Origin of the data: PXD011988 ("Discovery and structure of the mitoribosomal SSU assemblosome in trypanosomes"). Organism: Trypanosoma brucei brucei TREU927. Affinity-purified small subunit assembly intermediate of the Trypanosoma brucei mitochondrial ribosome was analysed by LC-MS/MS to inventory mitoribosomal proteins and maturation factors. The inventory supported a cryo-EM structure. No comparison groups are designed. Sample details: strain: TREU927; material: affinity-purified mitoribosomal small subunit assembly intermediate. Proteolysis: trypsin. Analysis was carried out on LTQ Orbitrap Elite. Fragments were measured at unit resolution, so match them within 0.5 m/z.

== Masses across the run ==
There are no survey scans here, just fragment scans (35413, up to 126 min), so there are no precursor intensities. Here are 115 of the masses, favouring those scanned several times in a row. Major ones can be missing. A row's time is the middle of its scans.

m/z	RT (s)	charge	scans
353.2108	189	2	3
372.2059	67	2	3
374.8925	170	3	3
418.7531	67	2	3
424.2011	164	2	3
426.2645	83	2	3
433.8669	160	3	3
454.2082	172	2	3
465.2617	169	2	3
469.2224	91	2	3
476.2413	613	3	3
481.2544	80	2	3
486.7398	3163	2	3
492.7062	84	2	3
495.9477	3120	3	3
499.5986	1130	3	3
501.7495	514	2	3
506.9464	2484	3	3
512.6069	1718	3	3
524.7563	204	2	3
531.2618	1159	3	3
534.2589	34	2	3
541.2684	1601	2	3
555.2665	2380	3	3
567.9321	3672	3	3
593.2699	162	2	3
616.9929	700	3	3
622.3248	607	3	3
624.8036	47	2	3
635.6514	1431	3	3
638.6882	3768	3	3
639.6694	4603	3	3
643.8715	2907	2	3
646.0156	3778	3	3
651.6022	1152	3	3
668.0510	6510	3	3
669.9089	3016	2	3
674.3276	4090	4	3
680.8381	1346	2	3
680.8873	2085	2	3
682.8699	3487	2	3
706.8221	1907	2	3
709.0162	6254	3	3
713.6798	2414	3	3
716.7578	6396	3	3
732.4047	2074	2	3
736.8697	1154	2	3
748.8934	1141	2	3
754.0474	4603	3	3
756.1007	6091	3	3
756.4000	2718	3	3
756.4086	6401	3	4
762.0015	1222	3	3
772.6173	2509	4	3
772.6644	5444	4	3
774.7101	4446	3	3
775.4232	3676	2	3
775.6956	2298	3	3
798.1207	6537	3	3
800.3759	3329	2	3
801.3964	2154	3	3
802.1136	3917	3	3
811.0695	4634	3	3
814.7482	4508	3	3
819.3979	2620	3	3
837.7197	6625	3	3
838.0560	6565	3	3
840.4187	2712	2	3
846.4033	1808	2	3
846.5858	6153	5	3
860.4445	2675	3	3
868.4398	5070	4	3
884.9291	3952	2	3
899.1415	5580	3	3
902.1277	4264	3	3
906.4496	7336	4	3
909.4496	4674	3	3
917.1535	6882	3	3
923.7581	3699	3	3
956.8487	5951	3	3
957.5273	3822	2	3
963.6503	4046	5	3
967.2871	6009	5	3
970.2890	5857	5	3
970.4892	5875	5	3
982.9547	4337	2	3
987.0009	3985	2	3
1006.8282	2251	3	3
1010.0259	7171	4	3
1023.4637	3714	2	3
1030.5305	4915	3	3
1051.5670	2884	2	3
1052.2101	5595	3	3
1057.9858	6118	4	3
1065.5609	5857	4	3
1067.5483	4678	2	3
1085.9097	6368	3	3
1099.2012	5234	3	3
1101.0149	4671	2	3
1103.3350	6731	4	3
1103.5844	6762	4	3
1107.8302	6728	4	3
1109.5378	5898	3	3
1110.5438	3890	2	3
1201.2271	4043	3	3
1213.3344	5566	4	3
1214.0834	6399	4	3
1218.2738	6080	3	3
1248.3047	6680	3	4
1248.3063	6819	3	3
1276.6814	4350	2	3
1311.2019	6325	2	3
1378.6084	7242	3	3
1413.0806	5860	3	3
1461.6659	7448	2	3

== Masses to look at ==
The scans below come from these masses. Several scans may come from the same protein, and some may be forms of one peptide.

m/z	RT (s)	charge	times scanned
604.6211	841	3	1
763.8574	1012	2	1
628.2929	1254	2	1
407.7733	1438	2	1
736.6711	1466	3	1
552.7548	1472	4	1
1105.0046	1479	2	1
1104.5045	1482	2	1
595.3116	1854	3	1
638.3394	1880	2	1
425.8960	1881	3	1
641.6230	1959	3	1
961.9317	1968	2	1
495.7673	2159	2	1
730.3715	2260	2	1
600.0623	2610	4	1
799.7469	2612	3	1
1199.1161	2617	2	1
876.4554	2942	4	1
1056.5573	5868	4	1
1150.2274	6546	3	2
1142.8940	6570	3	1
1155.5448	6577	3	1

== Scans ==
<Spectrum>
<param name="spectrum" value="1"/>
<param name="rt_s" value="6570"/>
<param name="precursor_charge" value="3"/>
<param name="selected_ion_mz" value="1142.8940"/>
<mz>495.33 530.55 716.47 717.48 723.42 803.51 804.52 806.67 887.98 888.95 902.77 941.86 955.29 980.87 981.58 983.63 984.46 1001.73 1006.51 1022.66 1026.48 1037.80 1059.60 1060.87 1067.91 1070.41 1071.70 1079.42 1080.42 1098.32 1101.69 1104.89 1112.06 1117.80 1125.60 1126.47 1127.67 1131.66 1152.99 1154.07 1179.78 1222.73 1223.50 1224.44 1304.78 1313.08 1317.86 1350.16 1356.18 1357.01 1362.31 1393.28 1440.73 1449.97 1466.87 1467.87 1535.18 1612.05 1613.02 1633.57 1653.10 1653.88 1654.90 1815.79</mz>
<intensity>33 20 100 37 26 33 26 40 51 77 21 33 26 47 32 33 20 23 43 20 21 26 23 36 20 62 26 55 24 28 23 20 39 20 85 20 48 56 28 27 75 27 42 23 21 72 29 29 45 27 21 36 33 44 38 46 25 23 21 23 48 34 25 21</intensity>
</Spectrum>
Candidate peptides:
- YFAPDFEISPWIWYPGDIVEVVSGEGIGQR 0.90
Assigned peaks:
y7: 716.47
b22 2+: 1313.08
b9: 1070.41
y17 2+: 887.98
b13: 1653.10
y18 2+: 980.87
b23 2+: 1356.18
y16 2+: 806.67
b12: 1466.87
y7 isotope: 717.48
b8: 983.63
y8: 803.51
y22 2+: 1222.73
b6-H2O: 723.42
y19 2+: 1037.80
y10: 1001.73
y16: 1612.05
y16 isotope: 1613.02
y9: 902.77
b14: 1815.79
b8 isotope: 984.46
y5: 530.55

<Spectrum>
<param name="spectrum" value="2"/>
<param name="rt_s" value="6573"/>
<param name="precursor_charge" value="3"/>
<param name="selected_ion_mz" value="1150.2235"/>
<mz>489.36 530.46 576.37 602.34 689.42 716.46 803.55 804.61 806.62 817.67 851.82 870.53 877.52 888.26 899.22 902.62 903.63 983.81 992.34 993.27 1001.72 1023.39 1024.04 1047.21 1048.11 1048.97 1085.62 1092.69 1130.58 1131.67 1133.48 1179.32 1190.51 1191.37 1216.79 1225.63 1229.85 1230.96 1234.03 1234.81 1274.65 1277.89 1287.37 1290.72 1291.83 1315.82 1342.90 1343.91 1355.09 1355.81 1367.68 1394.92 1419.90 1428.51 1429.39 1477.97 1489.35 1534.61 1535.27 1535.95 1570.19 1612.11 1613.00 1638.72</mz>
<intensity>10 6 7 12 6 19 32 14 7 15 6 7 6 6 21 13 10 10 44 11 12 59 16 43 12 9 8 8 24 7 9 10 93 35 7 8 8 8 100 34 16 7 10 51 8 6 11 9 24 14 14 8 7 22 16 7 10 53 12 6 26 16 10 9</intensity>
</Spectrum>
Candidate peptides: no reliable match

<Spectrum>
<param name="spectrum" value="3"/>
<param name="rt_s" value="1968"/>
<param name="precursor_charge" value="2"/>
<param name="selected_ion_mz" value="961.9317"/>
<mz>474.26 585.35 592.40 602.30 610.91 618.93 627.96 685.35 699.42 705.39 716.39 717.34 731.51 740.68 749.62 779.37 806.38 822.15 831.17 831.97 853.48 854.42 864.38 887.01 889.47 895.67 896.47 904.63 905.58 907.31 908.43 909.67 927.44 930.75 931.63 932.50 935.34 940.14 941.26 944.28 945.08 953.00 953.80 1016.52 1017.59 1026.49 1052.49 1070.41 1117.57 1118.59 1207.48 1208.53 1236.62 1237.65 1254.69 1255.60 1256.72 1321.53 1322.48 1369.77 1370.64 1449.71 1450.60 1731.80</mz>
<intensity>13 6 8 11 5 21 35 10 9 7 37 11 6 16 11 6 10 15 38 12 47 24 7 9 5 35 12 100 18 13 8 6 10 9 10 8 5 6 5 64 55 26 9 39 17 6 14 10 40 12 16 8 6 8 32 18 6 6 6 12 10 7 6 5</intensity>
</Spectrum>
Candidate peptides:
- DFYQDHTYHNQWLR 0.99
Assigned peaks:
y13 2+: 904.63
y6: 853.48
y8: 1117.57
y7: 1016.52
y12 2+: 831.17
y5: 716.39
y9 2+: 627.96
y13-H2O 2+: 895.67
y9: 1254.69
prec-H2O 2+: 953.00
y6 isotope: 854.42
y9-H2O 2+: 618.93
y9 isotope: 1255.60
y7 isotope: 1017.59
b9: 1207.48
b8-H2O: 1052.49
y3: 474.26
b7: 907.31
y10: 1369.77
y8 isotope: 1118.59
y4: 602.30
y5 isotope: 717.34
y11 2+: 749.62
b6: 806.38
b8: 1070.41
y10 2+: 685.35
y10 isotope: 1370.64
y5-NH3: 699.42
y9-NH3: 1237.65
b9 isotope: 1208.53
b7 isotope: 908.43
b11: 1449.71
b10: 1321.53
y9-H2O: 1236.62
y4-NH3: 585.35
b11 isotope: 1450.60
b10 isotope: 1322.48
b7-H2O: 889.47
b13-NH3: 1731.80

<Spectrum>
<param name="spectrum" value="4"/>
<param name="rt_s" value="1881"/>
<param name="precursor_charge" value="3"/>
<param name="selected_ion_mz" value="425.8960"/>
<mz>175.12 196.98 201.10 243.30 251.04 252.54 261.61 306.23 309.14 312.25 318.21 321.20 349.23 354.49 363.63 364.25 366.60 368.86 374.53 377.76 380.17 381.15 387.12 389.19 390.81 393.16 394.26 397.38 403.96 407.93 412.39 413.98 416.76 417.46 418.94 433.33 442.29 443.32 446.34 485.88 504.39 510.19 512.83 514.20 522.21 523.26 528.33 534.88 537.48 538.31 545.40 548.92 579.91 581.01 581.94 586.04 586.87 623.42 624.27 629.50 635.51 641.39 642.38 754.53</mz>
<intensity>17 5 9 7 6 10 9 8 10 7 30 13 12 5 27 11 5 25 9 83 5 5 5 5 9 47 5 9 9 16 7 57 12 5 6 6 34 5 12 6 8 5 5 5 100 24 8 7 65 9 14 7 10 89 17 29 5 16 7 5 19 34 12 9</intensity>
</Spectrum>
Candidate peptides:
- ERLELLESMR 0.99
Assigned peaks:
y4: 522.21
b6 2+: 377.76
y3: 393.16
b5: 641.39
b7 2+: 442.29
y5 2+: 318.21
b6-H2O 2+: 368.86
y4 isotope: 523.26
y1: 175.12
b5 2+: 321.20
b5 isotope: 642.38
y4 2+: 261.61
b6: 754.53
y2: 306.23
b4: 528.33
b8 2+: 485.88
y3 isotope: 394.26

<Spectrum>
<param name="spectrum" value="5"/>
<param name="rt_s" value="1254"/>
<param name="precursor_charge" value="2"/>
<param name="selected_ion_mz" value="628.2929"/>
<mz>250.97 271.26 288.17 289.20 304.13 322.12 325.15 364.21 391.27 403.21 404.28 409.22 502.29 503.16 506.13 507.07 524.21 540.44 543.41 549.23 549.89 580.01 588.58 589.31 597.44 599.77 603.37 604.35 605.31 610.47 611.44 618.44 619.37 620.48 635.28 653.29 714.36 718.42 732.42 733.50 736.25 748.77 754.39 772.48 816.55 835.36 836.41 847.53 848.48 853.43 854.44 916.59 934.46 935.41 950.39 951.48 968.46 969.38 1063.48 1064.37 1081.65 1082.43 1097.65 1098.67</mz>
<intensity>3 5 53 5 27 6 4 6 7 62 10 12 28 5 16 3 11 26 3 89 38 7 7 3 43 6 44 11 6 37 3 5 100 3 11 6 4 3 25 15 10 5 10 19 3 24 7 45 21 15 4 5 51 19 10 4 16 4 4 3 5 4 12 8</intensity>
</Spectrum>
Candidate peptides:
- GTYSDETVDLR 0.99
Assigned peaks:
prec-H2O 2+: 619.37
y9 2+: 549.23
y3: 403.21
y2: 288.17
y8: 934.46
y7: 847.53
y5: 603.37
y4: 502.29
b3-H2O: 304.13
y9-H2O 2+: 540.44
y6: 732.42
b8-H2O: 835.36
y7 isotope: 848.48
y8 isotope: 935.41
b5-H2O: 506.13
b9: 968.46
b8: 853.43
y6 isotope: 733.50
y9: 1097.65
b4: 409.22
b6-H2O: 635.28
y5 isotope: 604.35
b5: 524.21
y3 isotope: 404.28
b9-H2O: 950.39
b7-H2O: 736.25
b7: 754.39
y9 isotope: 1098.67
b8-H2O isotope: 836.41
b4-H2O: 391.27
b6: 653.29
b3: 322.12
y10 2+: 599.77
y4 isotope: 503.16
y2-NH3: 271.26
b10-H2O: 1063.48
b9-H2O isotope: 951.48
b9 isotope: 969.38
y6-H2O: 714.36
b8 isotope: 854.44
b10-H2O isotope: 1064.37
b5-H2O isotope: 507.07

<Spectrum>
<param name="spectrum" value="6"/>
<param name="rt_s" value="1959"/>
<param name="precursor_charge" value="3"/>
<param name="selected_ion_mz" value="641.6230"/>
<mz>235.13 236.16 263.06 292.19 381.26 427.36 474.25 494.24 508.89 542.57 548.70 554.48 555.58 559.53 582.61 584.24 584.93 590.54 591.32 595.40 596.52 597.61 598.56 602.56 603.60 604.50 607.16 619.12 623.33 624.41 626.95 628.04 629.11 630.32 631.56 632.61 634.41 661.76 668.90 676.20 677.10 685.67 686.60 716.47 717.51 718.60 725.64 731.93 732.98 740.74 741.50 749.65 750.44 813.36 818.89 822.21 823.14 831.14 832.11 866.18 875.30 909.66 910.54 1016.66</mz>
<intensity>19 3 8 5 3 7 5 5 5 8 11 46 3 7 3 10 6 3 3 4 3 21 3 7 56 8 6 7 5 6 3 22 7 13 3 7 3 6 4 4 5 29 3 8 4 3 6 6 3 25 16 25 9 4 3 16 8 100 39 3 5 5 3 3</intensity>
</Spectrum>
Same neutral mass as scan 3, in a different charge state and at about the same time. Shared peaks include scan 3's y4, y5, y7, y9 2+, y10 2+, y11 2+ and y12 2+.
Candidate peptides:
- DFYQDHTYHNQWLR 0.99
Assigned peaks:
y12 2+: 831.14
y13 3+: 603.60
b4 or y12 3+: 554.48
y10 2+: 685.67
y11 2+: 749.65
y11-H2O 2+: 740.74
y9 2+: 628.04
y13-H2O 3+: 597.61
a2: 235.13
y12-H2O 2+: 822.21
y5: 716.47
y4: 602.56
y8 2+: 559.53
b11 2+: 725.64
y7 2+: 508.89
y5 isotope: 717.51
y7: 1016.66

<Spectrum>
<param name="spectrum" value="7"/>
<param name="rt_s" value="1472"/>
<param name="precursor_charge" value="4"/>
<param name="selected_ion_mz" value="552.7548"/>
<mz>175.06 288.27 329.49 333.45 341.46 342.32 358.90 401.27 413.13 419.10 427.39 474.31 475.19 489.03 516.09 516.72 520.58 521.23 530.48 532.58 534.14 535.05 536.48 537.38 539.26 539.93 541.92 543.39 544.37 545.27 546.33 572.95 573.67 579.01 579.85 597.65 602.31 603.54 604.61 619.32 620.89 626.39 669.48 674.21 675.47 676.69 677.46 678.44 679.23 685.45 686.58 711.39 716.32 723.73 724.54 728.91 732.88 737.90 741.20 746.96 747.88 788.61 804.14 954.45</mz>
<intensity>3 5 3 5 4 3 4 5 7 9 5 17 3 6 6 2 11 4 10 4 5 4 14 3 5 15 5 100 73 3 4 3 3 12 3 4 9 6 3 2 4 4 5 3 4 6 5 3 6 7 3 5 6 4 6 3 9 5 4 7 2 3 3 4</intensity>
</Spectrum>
Against scan 3, the neutral mass is about 285.14 Da heavier. Shared peaks include scan 3's y3, y4, y5 and y10 2+.
Candidate peptides:
- ERDFYQDHTYHNQWLR 0.99
Assigned peaks:
y3: 474.31
b12 3+: 536.48
b13 3+: 579.01
b12-H2O 3+ or b4-H2O: 530.48
y9 3+: 419.10
y4: 602.31
y10 2+: 685.45
y5: 716.32
b3: 401.27
y2: 288.27
b5: 711.39
b7: 954.45
y1: 175.06
y3 isotope: 475.19

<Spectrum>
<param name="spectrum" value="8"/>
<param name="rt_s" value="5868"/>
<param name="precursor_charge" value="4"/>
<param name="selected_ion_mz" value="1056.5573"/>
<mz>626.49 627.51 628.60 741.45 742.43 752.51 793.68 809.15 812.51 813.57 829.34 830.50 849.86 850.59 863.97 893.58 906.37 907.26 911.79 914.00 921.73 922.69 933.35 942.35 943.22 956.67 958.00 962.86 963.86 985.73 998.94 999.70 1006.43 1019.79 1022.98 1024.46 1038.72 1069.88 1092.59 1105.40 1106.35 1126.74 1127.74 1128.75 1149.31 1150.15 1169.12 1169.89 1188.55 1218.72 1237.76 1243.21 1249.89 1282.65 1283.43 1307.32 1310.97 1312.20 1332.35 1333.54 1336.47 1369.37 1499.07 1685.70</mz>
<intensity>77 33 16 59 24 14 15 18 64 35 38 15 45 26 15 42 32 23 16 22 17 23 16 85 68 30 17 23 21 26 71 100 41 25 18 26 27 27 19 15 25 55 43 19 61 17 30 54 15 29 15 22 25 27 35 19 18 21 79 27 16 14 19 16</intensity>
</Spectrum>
Candidate peptides:
- YFAPDFEISPWIWYPGDIVEVVSGEGIGQRGTIIAVIK picked at isotope +1 0.30
- something unlisted 0.70
Assigned peaks:
b19 2+: 1149.31
b6: 741.45
y21 2+: 1069.88
b6 isotope: 742.43

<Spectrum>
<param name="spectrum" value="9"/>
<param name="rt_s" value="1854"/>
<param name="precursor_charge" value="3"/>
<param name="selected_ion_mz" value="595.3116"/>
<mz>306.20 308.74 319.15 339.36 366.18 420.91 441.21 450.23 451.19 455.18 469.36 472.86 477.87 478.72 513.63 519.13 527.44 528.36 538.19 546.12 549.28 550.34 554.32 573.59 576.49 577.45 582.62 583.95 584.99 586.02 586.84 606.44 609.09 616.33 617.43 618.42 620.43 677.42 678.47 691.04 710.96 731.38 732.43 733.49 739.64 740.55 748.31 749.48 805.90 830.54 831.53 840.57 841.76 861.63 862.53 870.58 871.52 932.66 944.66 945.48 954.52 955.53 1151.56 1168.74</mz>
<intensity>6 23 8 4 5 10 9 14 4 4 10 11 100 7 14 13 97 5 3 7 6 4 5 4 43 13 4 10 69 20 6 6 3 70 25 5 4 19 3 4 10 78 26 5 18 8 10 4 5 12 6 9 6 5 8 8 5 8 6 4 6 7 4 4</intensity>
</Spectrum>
Candidate peptides:
- PARPALAYNVDPNVMR 0.99
Assigned peaks:
b9 2+: 477.87
b10 2+: 527.44
y6: 731.38
y5: 616.33
b11 2+: 584.99
y6 isotope: 732.43
y5 isotope: 617.43
y5 2+: 308.74
b7: 677.42
y7: 830.54
y8 2+: 472.86
b8 2+: 420.91
b8: 840.57
b6: 606.44
y7 isotope: 831.53
b9: 954.52
y2: 306.20
y9 2+: 554.32
y6 2+: 366.18
b11-NH3: 1151.56
b7 2+: 339.36
b11: 1168.74
b7 isotope: 678.47

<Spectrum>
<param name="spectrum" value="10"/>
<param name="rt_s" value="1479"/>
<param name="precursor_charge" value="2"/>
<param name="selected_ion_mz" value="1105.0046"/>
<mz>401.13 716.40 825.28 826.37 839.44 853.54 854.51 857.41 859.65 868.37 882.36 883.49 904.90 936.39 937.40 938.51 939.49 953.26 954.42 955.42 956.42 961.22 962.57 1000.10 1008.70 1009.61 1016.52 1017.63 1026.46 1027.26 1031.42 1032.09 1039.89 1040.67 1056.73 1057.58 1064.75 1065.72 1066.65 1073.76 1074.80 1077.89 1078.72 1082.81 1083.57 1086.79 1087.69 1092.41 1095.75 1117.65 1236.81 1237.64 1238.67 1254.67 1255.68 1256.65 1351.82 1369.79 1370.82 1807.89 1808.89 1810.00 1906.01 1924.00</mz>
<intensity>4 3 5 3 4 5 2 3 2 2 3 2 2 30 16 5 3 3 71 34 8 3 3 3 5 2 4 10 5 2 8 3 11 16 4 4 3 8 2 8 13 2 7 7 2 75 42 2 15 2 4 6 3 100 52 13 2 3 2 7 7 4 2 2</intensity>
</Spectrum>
Candidate peptides:
- ERDFYQDHTYHNQWLR picked at isotope +1 0.90
- ERDFYQ[Deamidated]DHTYHNQWLR 0.10
The 1 Da shift has two readings: isotope or deamidation.
Assigned peaks, assuming the first:
y9: 1254.67
b7: 954.42
y9 isotope: 1255.68
b7 isotope: 955.42
b7-H2O: 936.39
prec-H2O 2+: 1095.75
y15 2+: 1039.89
b15 2+: 1017.63
y13 isotope: 1808.89
y13: 1807.89
y9-NH3: 1237.64
y6: 853.54
b3: 401.13
b6: 839.44
y9-H2O: 1236.81
y7: 1016.52
y5: 716.40
y9-NH3 isotope: 1238.67
y10: 1369.79
y6 isotope: 854.51
y10 isotope: 1370.82
y8: 1117.65
y14-NH3: 1906.01
y10-H2O: 1351.82

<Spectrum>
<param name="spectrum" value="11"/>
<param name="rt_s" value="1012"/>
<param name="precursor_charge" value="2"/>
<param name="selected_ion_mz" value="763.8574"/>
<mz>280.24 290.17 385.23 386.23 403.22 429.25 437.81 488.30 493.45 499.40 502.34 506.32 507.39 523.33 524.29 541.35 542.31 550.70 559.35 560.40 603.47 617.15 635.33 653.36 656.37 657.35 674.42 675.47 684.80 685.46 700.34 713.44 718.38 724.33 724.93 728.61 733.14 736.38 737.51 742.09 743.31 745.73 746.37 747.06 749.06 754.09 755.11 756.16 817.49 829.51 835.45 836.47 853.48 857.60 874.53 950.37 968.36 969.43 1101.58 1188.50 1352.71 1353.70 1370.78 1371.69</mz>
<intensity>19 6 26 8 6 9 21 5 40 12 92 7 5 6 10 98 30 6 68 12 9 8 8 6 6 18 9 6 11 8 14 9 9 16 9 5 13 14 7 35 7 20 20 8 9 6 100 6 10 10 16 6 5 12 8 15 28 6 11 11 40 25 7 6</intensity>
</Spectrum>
Compared with scan 5, this peptide measures about 271.13 Da heavier. Recurring here: that scan's b5, b6, b8 and b9. Shifted by that mass, divided by the ion's charge: scan 5's y2 to 559.35 (y4 here), y3 to 674.42 (y5 here), y5 to 874.53 (y7 here), y9 2+ to 684.80 (y11 2+ here).
Candidate peptides:
- GTYSDETVDLRDR 0.99
Assigned peaks:
prec-H2O 2+: 755.11
y4-H2O: 541.35
y8 2+: 502.34
y4: 559.35
b12: 1352.71
y8-H2O 2+: 493.45
y4-H2O isotope: 542.31
b9: 968.36
b12 isotope: 1353.70
y7 2+: 437.81
y5-NH3: 657.35
b8-H2O: 835.45
b9-H2O: 950.37
b7-H2O: 736.38
y4 isotope: 560.40
y11 2+: 684.80
y9-NH3: 1101.58
y10-NH3: 1188.50
b5: 524.29
y5: 674.42
y10 2+: 603.47
y7: 874.53
b6-H2O: 635.33
b7-H2O isotope: 737.51
b5-H2O: 506.32
b9 isotope: 969.43
y5-H2O: 656.37
y2: 290.17
b6: 653.36
b8-H2O isotope: 836.47
y5 isotope: 675.47
b8: 853.48

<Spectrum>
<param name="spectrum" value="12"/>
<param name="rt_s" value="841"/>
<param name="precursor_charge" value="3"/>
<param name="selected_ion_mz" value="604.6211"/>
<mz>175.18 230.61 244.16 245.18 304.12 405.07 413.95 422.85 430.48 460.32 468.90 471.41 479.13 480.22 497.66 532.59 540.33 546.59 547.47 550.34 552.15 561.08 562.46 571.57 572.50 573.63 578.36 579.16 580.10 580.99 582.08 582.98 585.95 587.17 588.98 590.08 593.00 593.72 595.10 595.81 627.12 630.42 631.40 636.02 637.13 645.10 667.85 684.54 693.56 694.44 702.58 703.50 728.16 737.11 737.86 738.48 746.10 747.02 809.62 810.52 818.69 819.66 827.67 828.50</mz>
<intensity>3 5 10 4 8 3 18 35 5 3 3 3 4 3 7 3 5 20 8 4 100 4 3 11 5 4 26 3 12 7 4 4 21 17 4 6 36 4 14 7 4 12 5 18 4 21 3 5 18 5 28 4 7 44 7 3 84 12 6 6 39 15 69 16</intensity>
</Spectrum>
Compared with scan 11, the neutral mass is about 285.14 Da heavier. Moved by the same mass, divided by the ion's charge: that scan's y8 2+ to 645.10 (y10 2+ here), y10 2+ to 746.10 (y12 2+ here), y11 2+ to 827.67 (y13 2+ here).
Candidate peptides:
- GTYSDETVDLRDRER 0.99
Assigned peaks:
y13 3+: 552.15
y12 2+: 746.10
y13 2+: 827.67
y6 2+: 422.85
y11 2+: 702.58
y14 3+: 585.95
y10 2+: 645.10
y11-H2O 2+: 693.56
y10-H2O 2+: 636.02
y2: 304.12
y3: 460.32
y1: 175.18

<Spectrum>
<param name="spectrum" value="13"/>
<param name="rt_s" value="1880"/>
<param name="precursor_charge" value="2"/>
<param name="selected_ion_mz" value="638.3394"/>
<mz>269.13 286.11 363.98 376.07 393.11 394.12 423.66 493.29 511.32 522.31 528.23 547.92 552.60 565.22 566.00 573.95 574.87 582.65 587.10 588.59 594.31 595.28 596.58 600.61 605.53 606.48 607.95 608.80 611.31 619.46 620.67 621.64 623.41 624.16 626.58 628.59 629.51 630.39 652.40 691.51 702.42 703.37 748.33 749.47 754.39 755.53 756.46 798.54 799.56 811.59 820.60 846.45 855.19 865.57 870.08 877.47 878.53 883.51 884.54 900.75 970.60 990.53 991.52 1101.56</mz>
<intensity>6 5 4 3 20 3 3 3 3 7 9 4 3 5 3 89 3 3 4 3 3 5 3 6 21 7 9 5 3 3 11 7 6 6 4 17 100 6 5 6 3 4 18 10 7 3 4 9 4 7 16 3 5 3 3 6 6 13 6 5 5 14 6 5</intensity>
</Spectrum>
The same neutral mass as scan 4, at another charge and at about the same time. Shared peaks include scan 4's b4, b6, y3 and y4.
Candidate peptides:
- ERLELLESMR 0.99
Assigned peaks:
prec-H2O 2+: 629.51
y9 2+: 573.95
y3: 393.11
y6: 748.33
y8: 990.53
b7: 883.51
y6 isotope: 749.47
b4: 528.23
b6: 754.39
y4: 522.31
b5-H2O: 623.41
y7: 877.47
b7 isotope: 884.54
b2-NH3: 269.13
y8 isotope: 991.52
b2: 286.11
b9: 1101.56
b8: 970.60
b6 isotope: 755.53
y3 isotope: 394.12
b4-NH3: 511.32

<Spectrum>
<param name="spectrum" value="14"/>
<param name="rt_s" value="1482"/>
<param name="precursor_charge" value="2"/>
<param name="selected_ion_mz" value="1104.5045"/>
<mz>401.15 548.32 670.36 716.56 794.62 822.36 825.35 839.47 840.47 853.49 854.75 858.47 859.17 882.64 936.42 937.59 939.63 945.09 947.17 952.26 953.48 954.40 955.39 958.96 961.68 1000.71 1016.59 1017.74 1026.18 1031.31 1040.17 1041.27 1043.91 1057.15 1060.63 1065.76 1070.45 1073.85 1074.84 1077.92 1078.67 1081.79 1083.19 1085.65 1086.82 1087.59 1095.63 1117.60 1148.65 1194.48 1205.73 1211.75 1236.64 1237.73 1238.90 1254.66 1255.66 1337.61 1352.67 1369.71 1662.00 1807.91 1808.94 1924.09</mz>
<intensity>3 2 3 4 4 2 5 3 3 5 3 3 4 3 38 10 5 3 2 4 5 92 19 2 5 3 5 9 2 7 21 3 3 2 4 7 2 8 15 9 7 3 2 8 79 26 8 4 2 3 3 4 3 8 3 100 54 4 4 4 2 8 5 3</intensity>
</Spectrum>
Same neutral mass as scan 7, in a different charge state and at about the same time. Recurring here: that scan's b3, b7 and y5.
Candidate peptides:
- ERDFYQDHTYHNQWLR 0.99
Assigned peaks:
y9: 1254.66
b7: 954.40
y9 isotope: 1255.66
b7-H2O: 936.42
y15 2+: 1040.17
b7 isotope: 955.39
b7-H2O isotope: 937.59
b15 2+: 1017.74
y9-NH3: 1237.73
y13: 1807.91
prec-H2O 2+: 1095.63
y7: 1016.59
y13 isotope: 1808.94
y6: 853.49
y5: 716.56
y10: 1369.71
y10-NH3: 1352.67
b10-H2O: 1337.61
y8: 1117.60
y9-H2O: 1236.64
b6: 839.47
b3: 401.15
y9-NH3 isotope: 1238.90
b6-NH3: 822.36
b4: 548.32

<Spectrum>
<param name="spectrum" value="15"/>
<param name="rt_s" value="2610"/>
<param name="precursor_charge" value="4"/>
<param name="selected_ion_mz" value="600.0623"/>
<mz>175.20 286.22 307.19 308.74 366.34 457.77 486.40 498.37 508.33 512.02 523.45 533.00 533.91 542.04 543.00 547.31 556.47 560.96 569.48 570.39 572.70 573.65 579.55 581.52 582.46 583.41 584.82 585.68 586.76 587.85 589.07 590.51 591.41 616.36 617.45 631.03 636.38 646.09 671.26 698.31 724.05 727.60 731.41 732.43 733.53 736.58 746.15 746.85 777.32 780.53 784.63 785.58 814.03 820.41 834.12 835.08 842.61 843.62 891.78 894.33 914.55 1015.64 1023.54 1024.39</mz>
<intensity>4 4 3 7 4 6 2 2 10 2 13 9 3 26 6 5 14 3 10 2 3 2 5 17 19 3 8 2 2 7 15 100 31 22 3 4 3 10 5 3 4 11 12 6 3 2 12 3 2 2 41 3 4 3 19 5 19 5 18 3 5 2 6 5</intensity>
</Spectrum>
Against scan 9, the neutral mass is about 613.31 Da heavier. Shared peaks include that scan's y5 and y6. Moved by the same mass, divided by the ion's charge: scan 9's b7 2+ to 646.09 (b11 2+ here), b8 2+ to 727.60 (b12 2+ here), b9 2+ to 784.63 (b13 2+ here), b10 2+ to 834.12 (b14 2+ here), b11 2+ to 891.78 (b15 2+ here).
Candidate peptides:
- FYFRPARPALAYNVDPNVMR 0.99
Assigned peaks:
b13 2+: 784.63
y5: 616.36
b14 2+: 834.12
b15 2+: 891.78
b14 3+: 556.47
b13 3+: 523.45
y6: 731.41
b12 2+: 727.60
b11 2+: 646.09
y6 isotope: 732.43
y1: 175.20
y5 isotope: 617.45

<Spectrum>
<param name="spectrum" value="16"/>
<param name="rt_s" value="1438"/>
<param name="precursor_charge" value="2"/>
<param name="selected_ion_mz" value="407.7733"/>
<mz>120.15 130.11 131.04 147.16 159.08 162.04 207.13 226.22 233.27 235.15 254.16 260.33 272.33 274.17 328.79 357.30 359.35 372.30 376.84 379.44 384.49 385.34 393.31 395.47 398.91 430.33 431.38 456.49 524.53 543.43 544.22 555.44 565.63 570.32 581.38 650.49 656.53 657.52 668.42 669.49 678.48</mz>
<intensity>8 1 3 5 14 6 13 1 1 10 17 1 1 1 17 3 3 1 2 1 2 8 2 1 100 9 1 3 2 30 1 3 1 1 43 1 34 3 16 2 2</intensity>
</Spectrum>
Candidate peptides:
- GTIIAVIK 0.99
Assigned peaks:
prec-H2O 2+: 398.91
y6: 656.53
y5: 543.43
y6 2+: 328.79
b3-H2O: 254.16
b7: 668.42
b2: 159.08
y4: 430.33
b4: 385.34
y1: 147.16
y3: 359.35
a4: 357.30
a2: 131.04
b6: 555.44
b5: 456.49
y6 isotope: 657.52
b7 isotope: 669.49
y4 isotope: 431.38

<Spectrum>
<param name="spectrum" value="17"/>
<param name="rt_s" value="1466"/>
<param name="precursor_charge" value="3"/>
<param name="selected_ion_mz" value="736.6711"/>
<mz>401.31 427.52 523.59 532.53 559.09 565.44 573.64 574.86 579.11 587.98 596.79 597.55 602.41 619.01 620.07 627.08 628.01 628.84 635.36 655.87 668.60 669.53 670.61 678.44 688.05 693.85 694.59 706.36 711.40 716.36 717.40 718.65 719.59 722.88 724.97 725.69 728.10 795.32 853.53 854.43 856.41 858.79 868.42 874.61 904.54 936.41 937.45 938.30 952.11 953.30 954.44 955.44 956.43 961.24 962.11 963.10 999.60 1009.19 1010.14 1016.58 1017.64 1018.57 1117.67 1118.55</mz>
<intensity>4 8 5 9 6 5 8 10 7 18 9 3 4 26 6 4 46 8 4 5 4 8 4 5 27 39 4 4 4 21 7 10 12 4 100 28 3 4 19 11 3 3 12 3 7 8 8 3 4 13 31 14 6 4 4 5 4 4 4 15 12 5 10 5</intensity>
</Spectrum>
The same neutral mass as scan 7, at another charge and at about the same time. Shared peaks include that scan's b3, b5, b7, y4 and y5.
Candidate peptides:
- ERDFYQDHTYHNQWLR 0.99
Assigned peaks:
y9 2+: 628.01
y15 3+: 693.85
b7: 954.44
y9-H2O 2+: 619.01
y5: 716.36
y6: 853.53
b9-H2O 2+: 587.98
y7: 1016.58
b7 isotope: 955.44
y6 isotope: 854.43
y8: 1117.67
b9 2+: 596.79
b7-H2O: 936.41
y6 2+: 427.52
y5 isotope: 717.40
y13 2+: 904.54
b10 2+: 678.44
y8 isotope: 1118.55
b5: 711.40
b3: 401.31
y4: 602.41

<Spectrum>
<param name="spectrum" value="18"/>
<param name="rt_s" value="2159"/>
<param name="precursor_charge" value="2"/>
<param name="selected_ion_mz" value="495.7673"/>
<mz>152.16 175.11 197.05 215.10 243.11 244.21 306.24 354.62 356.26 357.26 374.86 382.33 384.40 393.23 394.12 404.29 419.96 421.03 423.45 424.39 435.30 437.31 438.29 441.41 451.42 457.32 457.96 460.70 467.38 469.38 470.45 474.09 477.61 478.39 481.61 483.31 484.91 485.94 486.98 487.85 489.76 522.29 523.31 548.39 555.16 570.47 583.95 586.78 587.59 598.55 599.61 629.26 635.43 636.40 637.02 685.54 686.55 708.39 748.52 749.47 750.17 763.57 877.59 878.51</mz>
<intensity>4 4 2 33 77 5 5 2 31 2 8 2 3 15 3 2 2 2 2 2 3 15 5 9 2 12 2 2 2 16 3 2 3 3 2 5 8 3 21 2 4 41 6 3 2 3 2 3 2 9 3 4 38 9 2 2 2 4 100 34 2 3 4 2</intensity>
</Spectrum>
Relative to scan 13, this peptide measures about 285.14 Da lighter. Recurring here: that scan's y3, y4, y6 and y7. Shifted by that mass: scan 13's b4 to 243.11 (b2 here), b6 to 469.38 (b4 here), b7 to 598.55 (b5 here).
Candidate peptides:
- LELLESMR 0.99
Assigned peaks:
y6: 748.52
b2: 243.11
y4: 522.29
y5: 635.43
y6 isotope: 749.47
a2: 215.10
b3: 356.26
prec-H2O 2+: 486.98
b4: 469.38
y3: 393.23
a4: 441.41
y5 isotope: 636.40
b5: 598.55
y6 2+: 374.86
y4 isotope: 523.31
y2: 306.24
y7: 877.59
y1: 175.11
y3 isotope: 394.12
b5 isotope: 599.61
b4 isotope: 470.45
b3 isotope: 357.26
b4-H2O: 451.42
y7 isotope: 878.51

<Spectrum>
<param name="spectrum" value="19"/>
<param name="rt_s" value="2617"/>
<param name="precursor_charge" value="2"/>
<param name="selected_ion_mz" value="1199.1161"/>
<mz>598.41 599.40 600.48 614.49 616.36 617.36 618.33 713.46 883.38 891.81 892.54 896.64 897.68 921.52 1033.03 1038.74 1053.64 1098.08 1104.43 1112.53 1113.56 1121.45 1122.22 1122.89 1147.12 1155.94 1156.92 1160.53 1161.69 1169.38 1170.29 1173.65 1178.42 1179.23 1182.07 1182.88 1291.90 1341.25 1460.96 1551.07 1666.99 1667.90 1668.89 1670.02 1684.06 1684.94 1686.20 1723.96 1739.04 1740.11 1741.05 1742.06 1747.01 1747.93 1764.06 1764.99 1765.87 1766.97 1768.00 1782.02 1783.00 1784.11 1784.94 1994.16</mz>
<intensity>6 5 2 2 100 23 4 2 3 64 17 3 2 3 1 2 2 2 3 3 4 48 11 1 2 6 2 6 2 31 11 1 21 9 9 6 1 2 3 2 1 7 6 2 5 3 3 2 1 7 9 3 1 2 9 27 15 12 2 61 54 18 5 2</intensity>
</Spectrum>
Against scan 9, this peptide measures about 613.30 Da heavier. Shared peaks include that scan's y5. Shifted by that mass, divided by the ion's charge: that scan's b11 to 1782.02 (b15 here), b11 2+ to 891.81 (b15 2+ here).
Candidate peptides:
- FYFRPARPALAYNVDPNVMR 0.90
Assigned peaks:
y5: 616.36
b15 2+: 891.81
b15: 1782.02
b15 isotope: 1783.00
b15-NH3: 1764.99
y5 isotope: 617.36
y10: 1178.42
y16 2+: 892.54
b15-NH3 isotope: 1765.87
y10 isotope: 1179.23
b15-H2O: 1764.06
y10-H2O: 1160.53
y5-H2O: 598.41
b7-NH3: 921.52
b4: 614.49
b14: 1666.99

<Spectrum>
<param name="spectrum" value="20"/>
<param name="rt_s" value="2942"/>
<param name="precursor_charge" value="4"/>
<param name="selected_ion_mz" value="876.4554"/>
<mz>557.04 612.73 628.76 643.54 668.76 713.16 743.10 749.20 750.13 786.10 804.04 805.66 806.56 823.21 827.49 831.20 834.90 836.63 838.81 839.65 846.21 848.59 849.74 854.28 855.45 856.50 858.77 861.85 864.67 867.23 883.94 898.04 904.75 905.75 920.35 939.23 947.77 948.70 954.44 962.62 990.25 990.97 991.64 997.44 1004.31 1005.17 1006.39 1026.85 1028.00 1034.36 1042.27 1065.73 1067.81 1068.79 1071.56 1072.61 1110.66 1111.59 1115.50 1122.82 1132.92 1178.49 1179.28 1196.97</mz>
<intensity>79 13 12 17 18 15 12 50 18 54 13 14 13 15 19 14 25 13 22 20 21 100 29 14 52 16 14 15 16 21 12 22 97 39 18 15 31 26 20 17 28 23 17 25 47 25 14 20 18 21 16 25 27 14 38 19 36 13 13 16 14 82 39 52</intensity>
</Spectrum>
Candidate peptides: no peptide assigned

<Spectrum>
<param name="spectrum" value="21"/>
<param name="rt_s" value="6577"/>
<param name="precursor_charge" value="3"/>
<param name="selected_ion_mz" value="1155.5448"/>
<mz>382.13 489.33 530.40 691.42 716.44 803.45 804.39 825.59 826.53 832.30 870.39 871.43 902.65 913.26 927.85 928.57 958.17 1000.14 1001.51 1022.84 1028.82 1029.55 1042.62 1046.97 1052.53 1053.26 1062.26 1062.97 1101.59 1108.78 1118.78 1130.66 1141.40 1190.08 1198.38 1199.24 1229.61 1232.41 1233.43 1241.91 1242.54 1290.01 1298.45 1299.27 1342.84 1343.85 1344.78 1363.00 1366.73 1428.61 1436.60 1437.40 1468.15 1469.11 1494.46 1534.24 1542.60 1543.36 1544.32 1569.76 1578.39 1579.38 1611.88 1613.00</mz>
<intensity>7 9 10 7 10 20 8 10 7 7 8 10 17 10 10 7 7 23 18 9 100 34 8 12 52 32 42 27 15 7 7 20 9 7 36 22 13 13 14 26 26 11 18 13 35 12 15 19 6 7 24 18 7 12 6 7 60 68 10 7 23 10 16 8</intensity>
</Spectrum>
Against scan 1, the neutral mass is about 37.95 Da heavier. Recurring here: that scan's y5, y7, y8, y9 and y10. Moved by the same mass, divided by the ion's charge: scan 1's y16 2+ to 825.59, y18 2+ to 1000.14, y22 2+ to 1241.91.
Candidate peptides:
- YFAPDFEISPWIWYPGDIVEVVSGEGIGQR, carrying a potassium ion in place of a proton (+37.956 Da) at an undetermined site 0.90
Assigned peaks:
y27 2+: 1542.60
b9-H2O: 1052.53
b17 2+: 1062.26
y21 2+: 1198.38
y13: 1342.84
b17-H2O 2+: 1053.26
y22 2+: 1241.91
y25 2+: 1436.60
y18 2+: 1000.14
y8: 803.45
y11: 1130.66
y24 2+: 1363.00
y10: 1001.51
y23 2+: 1298.45
y9: 902.65
y12: 1229.61
y13 isotope: 1343.85
y7: 716.44
y16 2+: 825.59
y5: 530.40
b7: 870.39
y8 isotope: 804.39
b3: 382.13
b25 2+: 1468.15
b18 2+: 1118.78

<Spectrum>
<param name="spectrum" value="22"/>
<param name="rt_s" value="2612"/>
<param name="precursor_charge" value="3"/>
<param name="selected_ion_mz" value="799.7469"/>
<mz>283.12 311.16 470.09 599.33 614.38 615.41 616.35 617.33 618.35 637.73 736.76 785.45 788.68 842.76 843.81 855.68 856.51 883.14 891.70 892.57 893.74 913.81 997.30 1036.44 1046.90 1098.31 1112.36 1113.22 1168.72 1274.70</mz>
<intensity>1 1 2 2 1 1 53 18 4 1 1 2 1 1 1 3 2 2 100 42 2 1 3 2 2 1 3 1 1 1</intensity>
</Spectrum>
Candidate peptides:
- FYFRPARPALAYNVDPNVMR 0.90
Assigned peaks:
b15 2+: 891.70
y5: 616.35
y5 isotope: 617.33
b19 2+: 1112.36
b17 2+: 997.30
b18 2+: 1046.90

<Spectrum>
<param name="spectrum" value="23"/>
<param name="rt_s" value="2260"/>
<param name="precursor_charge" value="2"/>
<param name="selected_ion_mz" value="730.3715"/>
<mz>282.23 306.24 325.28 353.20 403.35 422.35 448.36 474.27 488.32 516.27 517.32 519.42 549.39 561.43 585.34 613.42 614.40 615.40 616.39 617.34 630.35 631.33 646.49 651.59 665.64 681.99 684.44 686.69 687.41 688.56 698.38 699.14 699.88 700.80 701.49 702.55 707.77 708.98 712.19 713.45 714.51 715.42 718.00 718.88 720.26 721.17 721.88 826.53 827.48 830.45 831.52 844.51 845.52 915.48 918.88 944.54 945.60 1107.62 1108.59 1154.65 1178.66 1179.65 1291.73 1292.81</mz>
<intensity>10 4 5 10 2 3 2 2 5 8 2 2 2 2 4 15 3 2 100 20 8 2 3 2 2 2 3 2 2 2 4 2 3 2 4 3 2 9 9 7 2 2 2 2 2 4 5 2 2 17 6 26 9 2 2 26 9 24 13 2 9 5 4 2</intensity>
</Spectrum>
Compared with scan 9, this peptide measures about 324.18 Da lighter. Shared peaks include scan 9's y2, y5 and y7. Moved by the same mass: that scan's b6 to 282.23 (b3 here), b7 to 353.20 (b4 here), b8 to 516.27 (b5 here), b9 to 630.35 (b6 here), b11 to 844.51 (b8 here).
Candidate peptides:
- PALAYNVDPNVMR 0.99
Assigned peaks:
y5: 616.39
y8: 944.54
b8: 844.51
y9: 1107.62
y5 isotope: 617.34
y7: 830.45
b6-NH3: 613.42
y9 isotope: 1108.59
b3: 282.23
b4: 353.20
b8 isotope: 845.52
y8 isotope: 945.60
y10: 1178.66
b5: 516.27
b6: 630.35
y6-H2O: 713.45
y7 isotope: 831.52
a5: 488.32
a4: 325.28
y10 isotope: 1179.65
y11: 1291.73
a7: 701.49
y2: 306.24
y11 2+: 646.49
b6-NH3 isotope: 614.40
b5 isotope: 517.32
b8-H2O: 826.53
y6-H2O isotope: 714.51
b11: 1154.65
b6 isotope: 631.33
y11 isotope: 1292.81
y4: 519.42

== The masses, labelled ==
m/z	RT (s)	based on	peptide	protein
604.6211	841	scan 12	GTYSDETVDLRDRER	Tb03.30P12.320
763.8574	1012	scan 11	GTYSDETVDLRDR	Tb03.30P12.320
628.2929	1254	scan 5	GTYSDETVDLR	Tb03.30P12.320
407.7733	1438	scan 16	GTIIAVIK	Tb03.30P12.320
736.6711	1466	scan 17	ERDFYQDHTYHNQWLR	Tb03.30P12.320
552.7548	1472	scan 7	ERDFYQDHTYHNQWLR	Tb03.30P12.320
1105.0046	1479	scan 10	ERDFYQDHTYHNQWLR picked at isotope +1	Tb03.30P12.320
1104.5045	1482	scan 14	ERDFYQDHTYHNQWLR	Tb03.30P12.320
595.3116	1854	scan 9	PARPALAYNVDPNVMR	Tb03.30P12.320
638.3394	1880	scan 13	ERLELLESMR	Tb03.30P12.320
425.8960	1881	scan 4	ERLELLESMR	Tb03.30P12.320
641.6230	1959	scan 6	DFYQDHTYHNQWLR	Tb03.30P12.320
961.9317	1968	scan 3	DFYQDHTYHNQWLR	Tb03.30P12.320
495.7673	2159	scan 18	LELLESMR	Tb03.30P12.320
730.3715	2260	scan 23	PALAYNVDPNVMR	Tb03.30P12.320
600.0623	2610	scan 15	FYFRPARPALAYNVDPNVMR	Tb03.30P12.320
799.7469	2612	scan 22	FYFRPARPALAYNVDPNVMR	Tb03.30P12.320
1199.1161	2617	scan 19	FYFRPARPALAYNVDPNVMR	Tb03.30P12.320
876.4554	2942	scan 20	no label	-
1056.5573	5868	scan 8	YFAPDFEISPWIWYPGDIVEVVSGEGIGQRGTIIAVIK picked at isotope +1 (only a guess)	Tb03.30P12.320, if the peptide is right
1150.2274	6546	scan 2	no label	-
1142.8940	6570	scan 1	YFAPDFEISPWIWYPGDIVEVVSGEGIGQR	Tb03.30P12.320
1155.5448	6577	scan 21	YFAPDFEISPWIWYPGDIVEVVSGEGIGQR with a potassium ion in place of a proton (+37.956 Da) (unlocalised)	Tb03.30P12.320

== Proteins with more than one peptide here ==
- Scans 1, 3, 4, 5, 6, 7, 9, 10, 11, 12, 13, 14, 15, 16, 17, 18, 19, 21, 22 and 23: 12 peptides of KOW domain-containing protein (Tb03.30P12.320, Q57ZE0). These scans cover residues 45-64, 75-97, 101-116 and 133-170 of its 412 residues. Scan 8 may belong here too.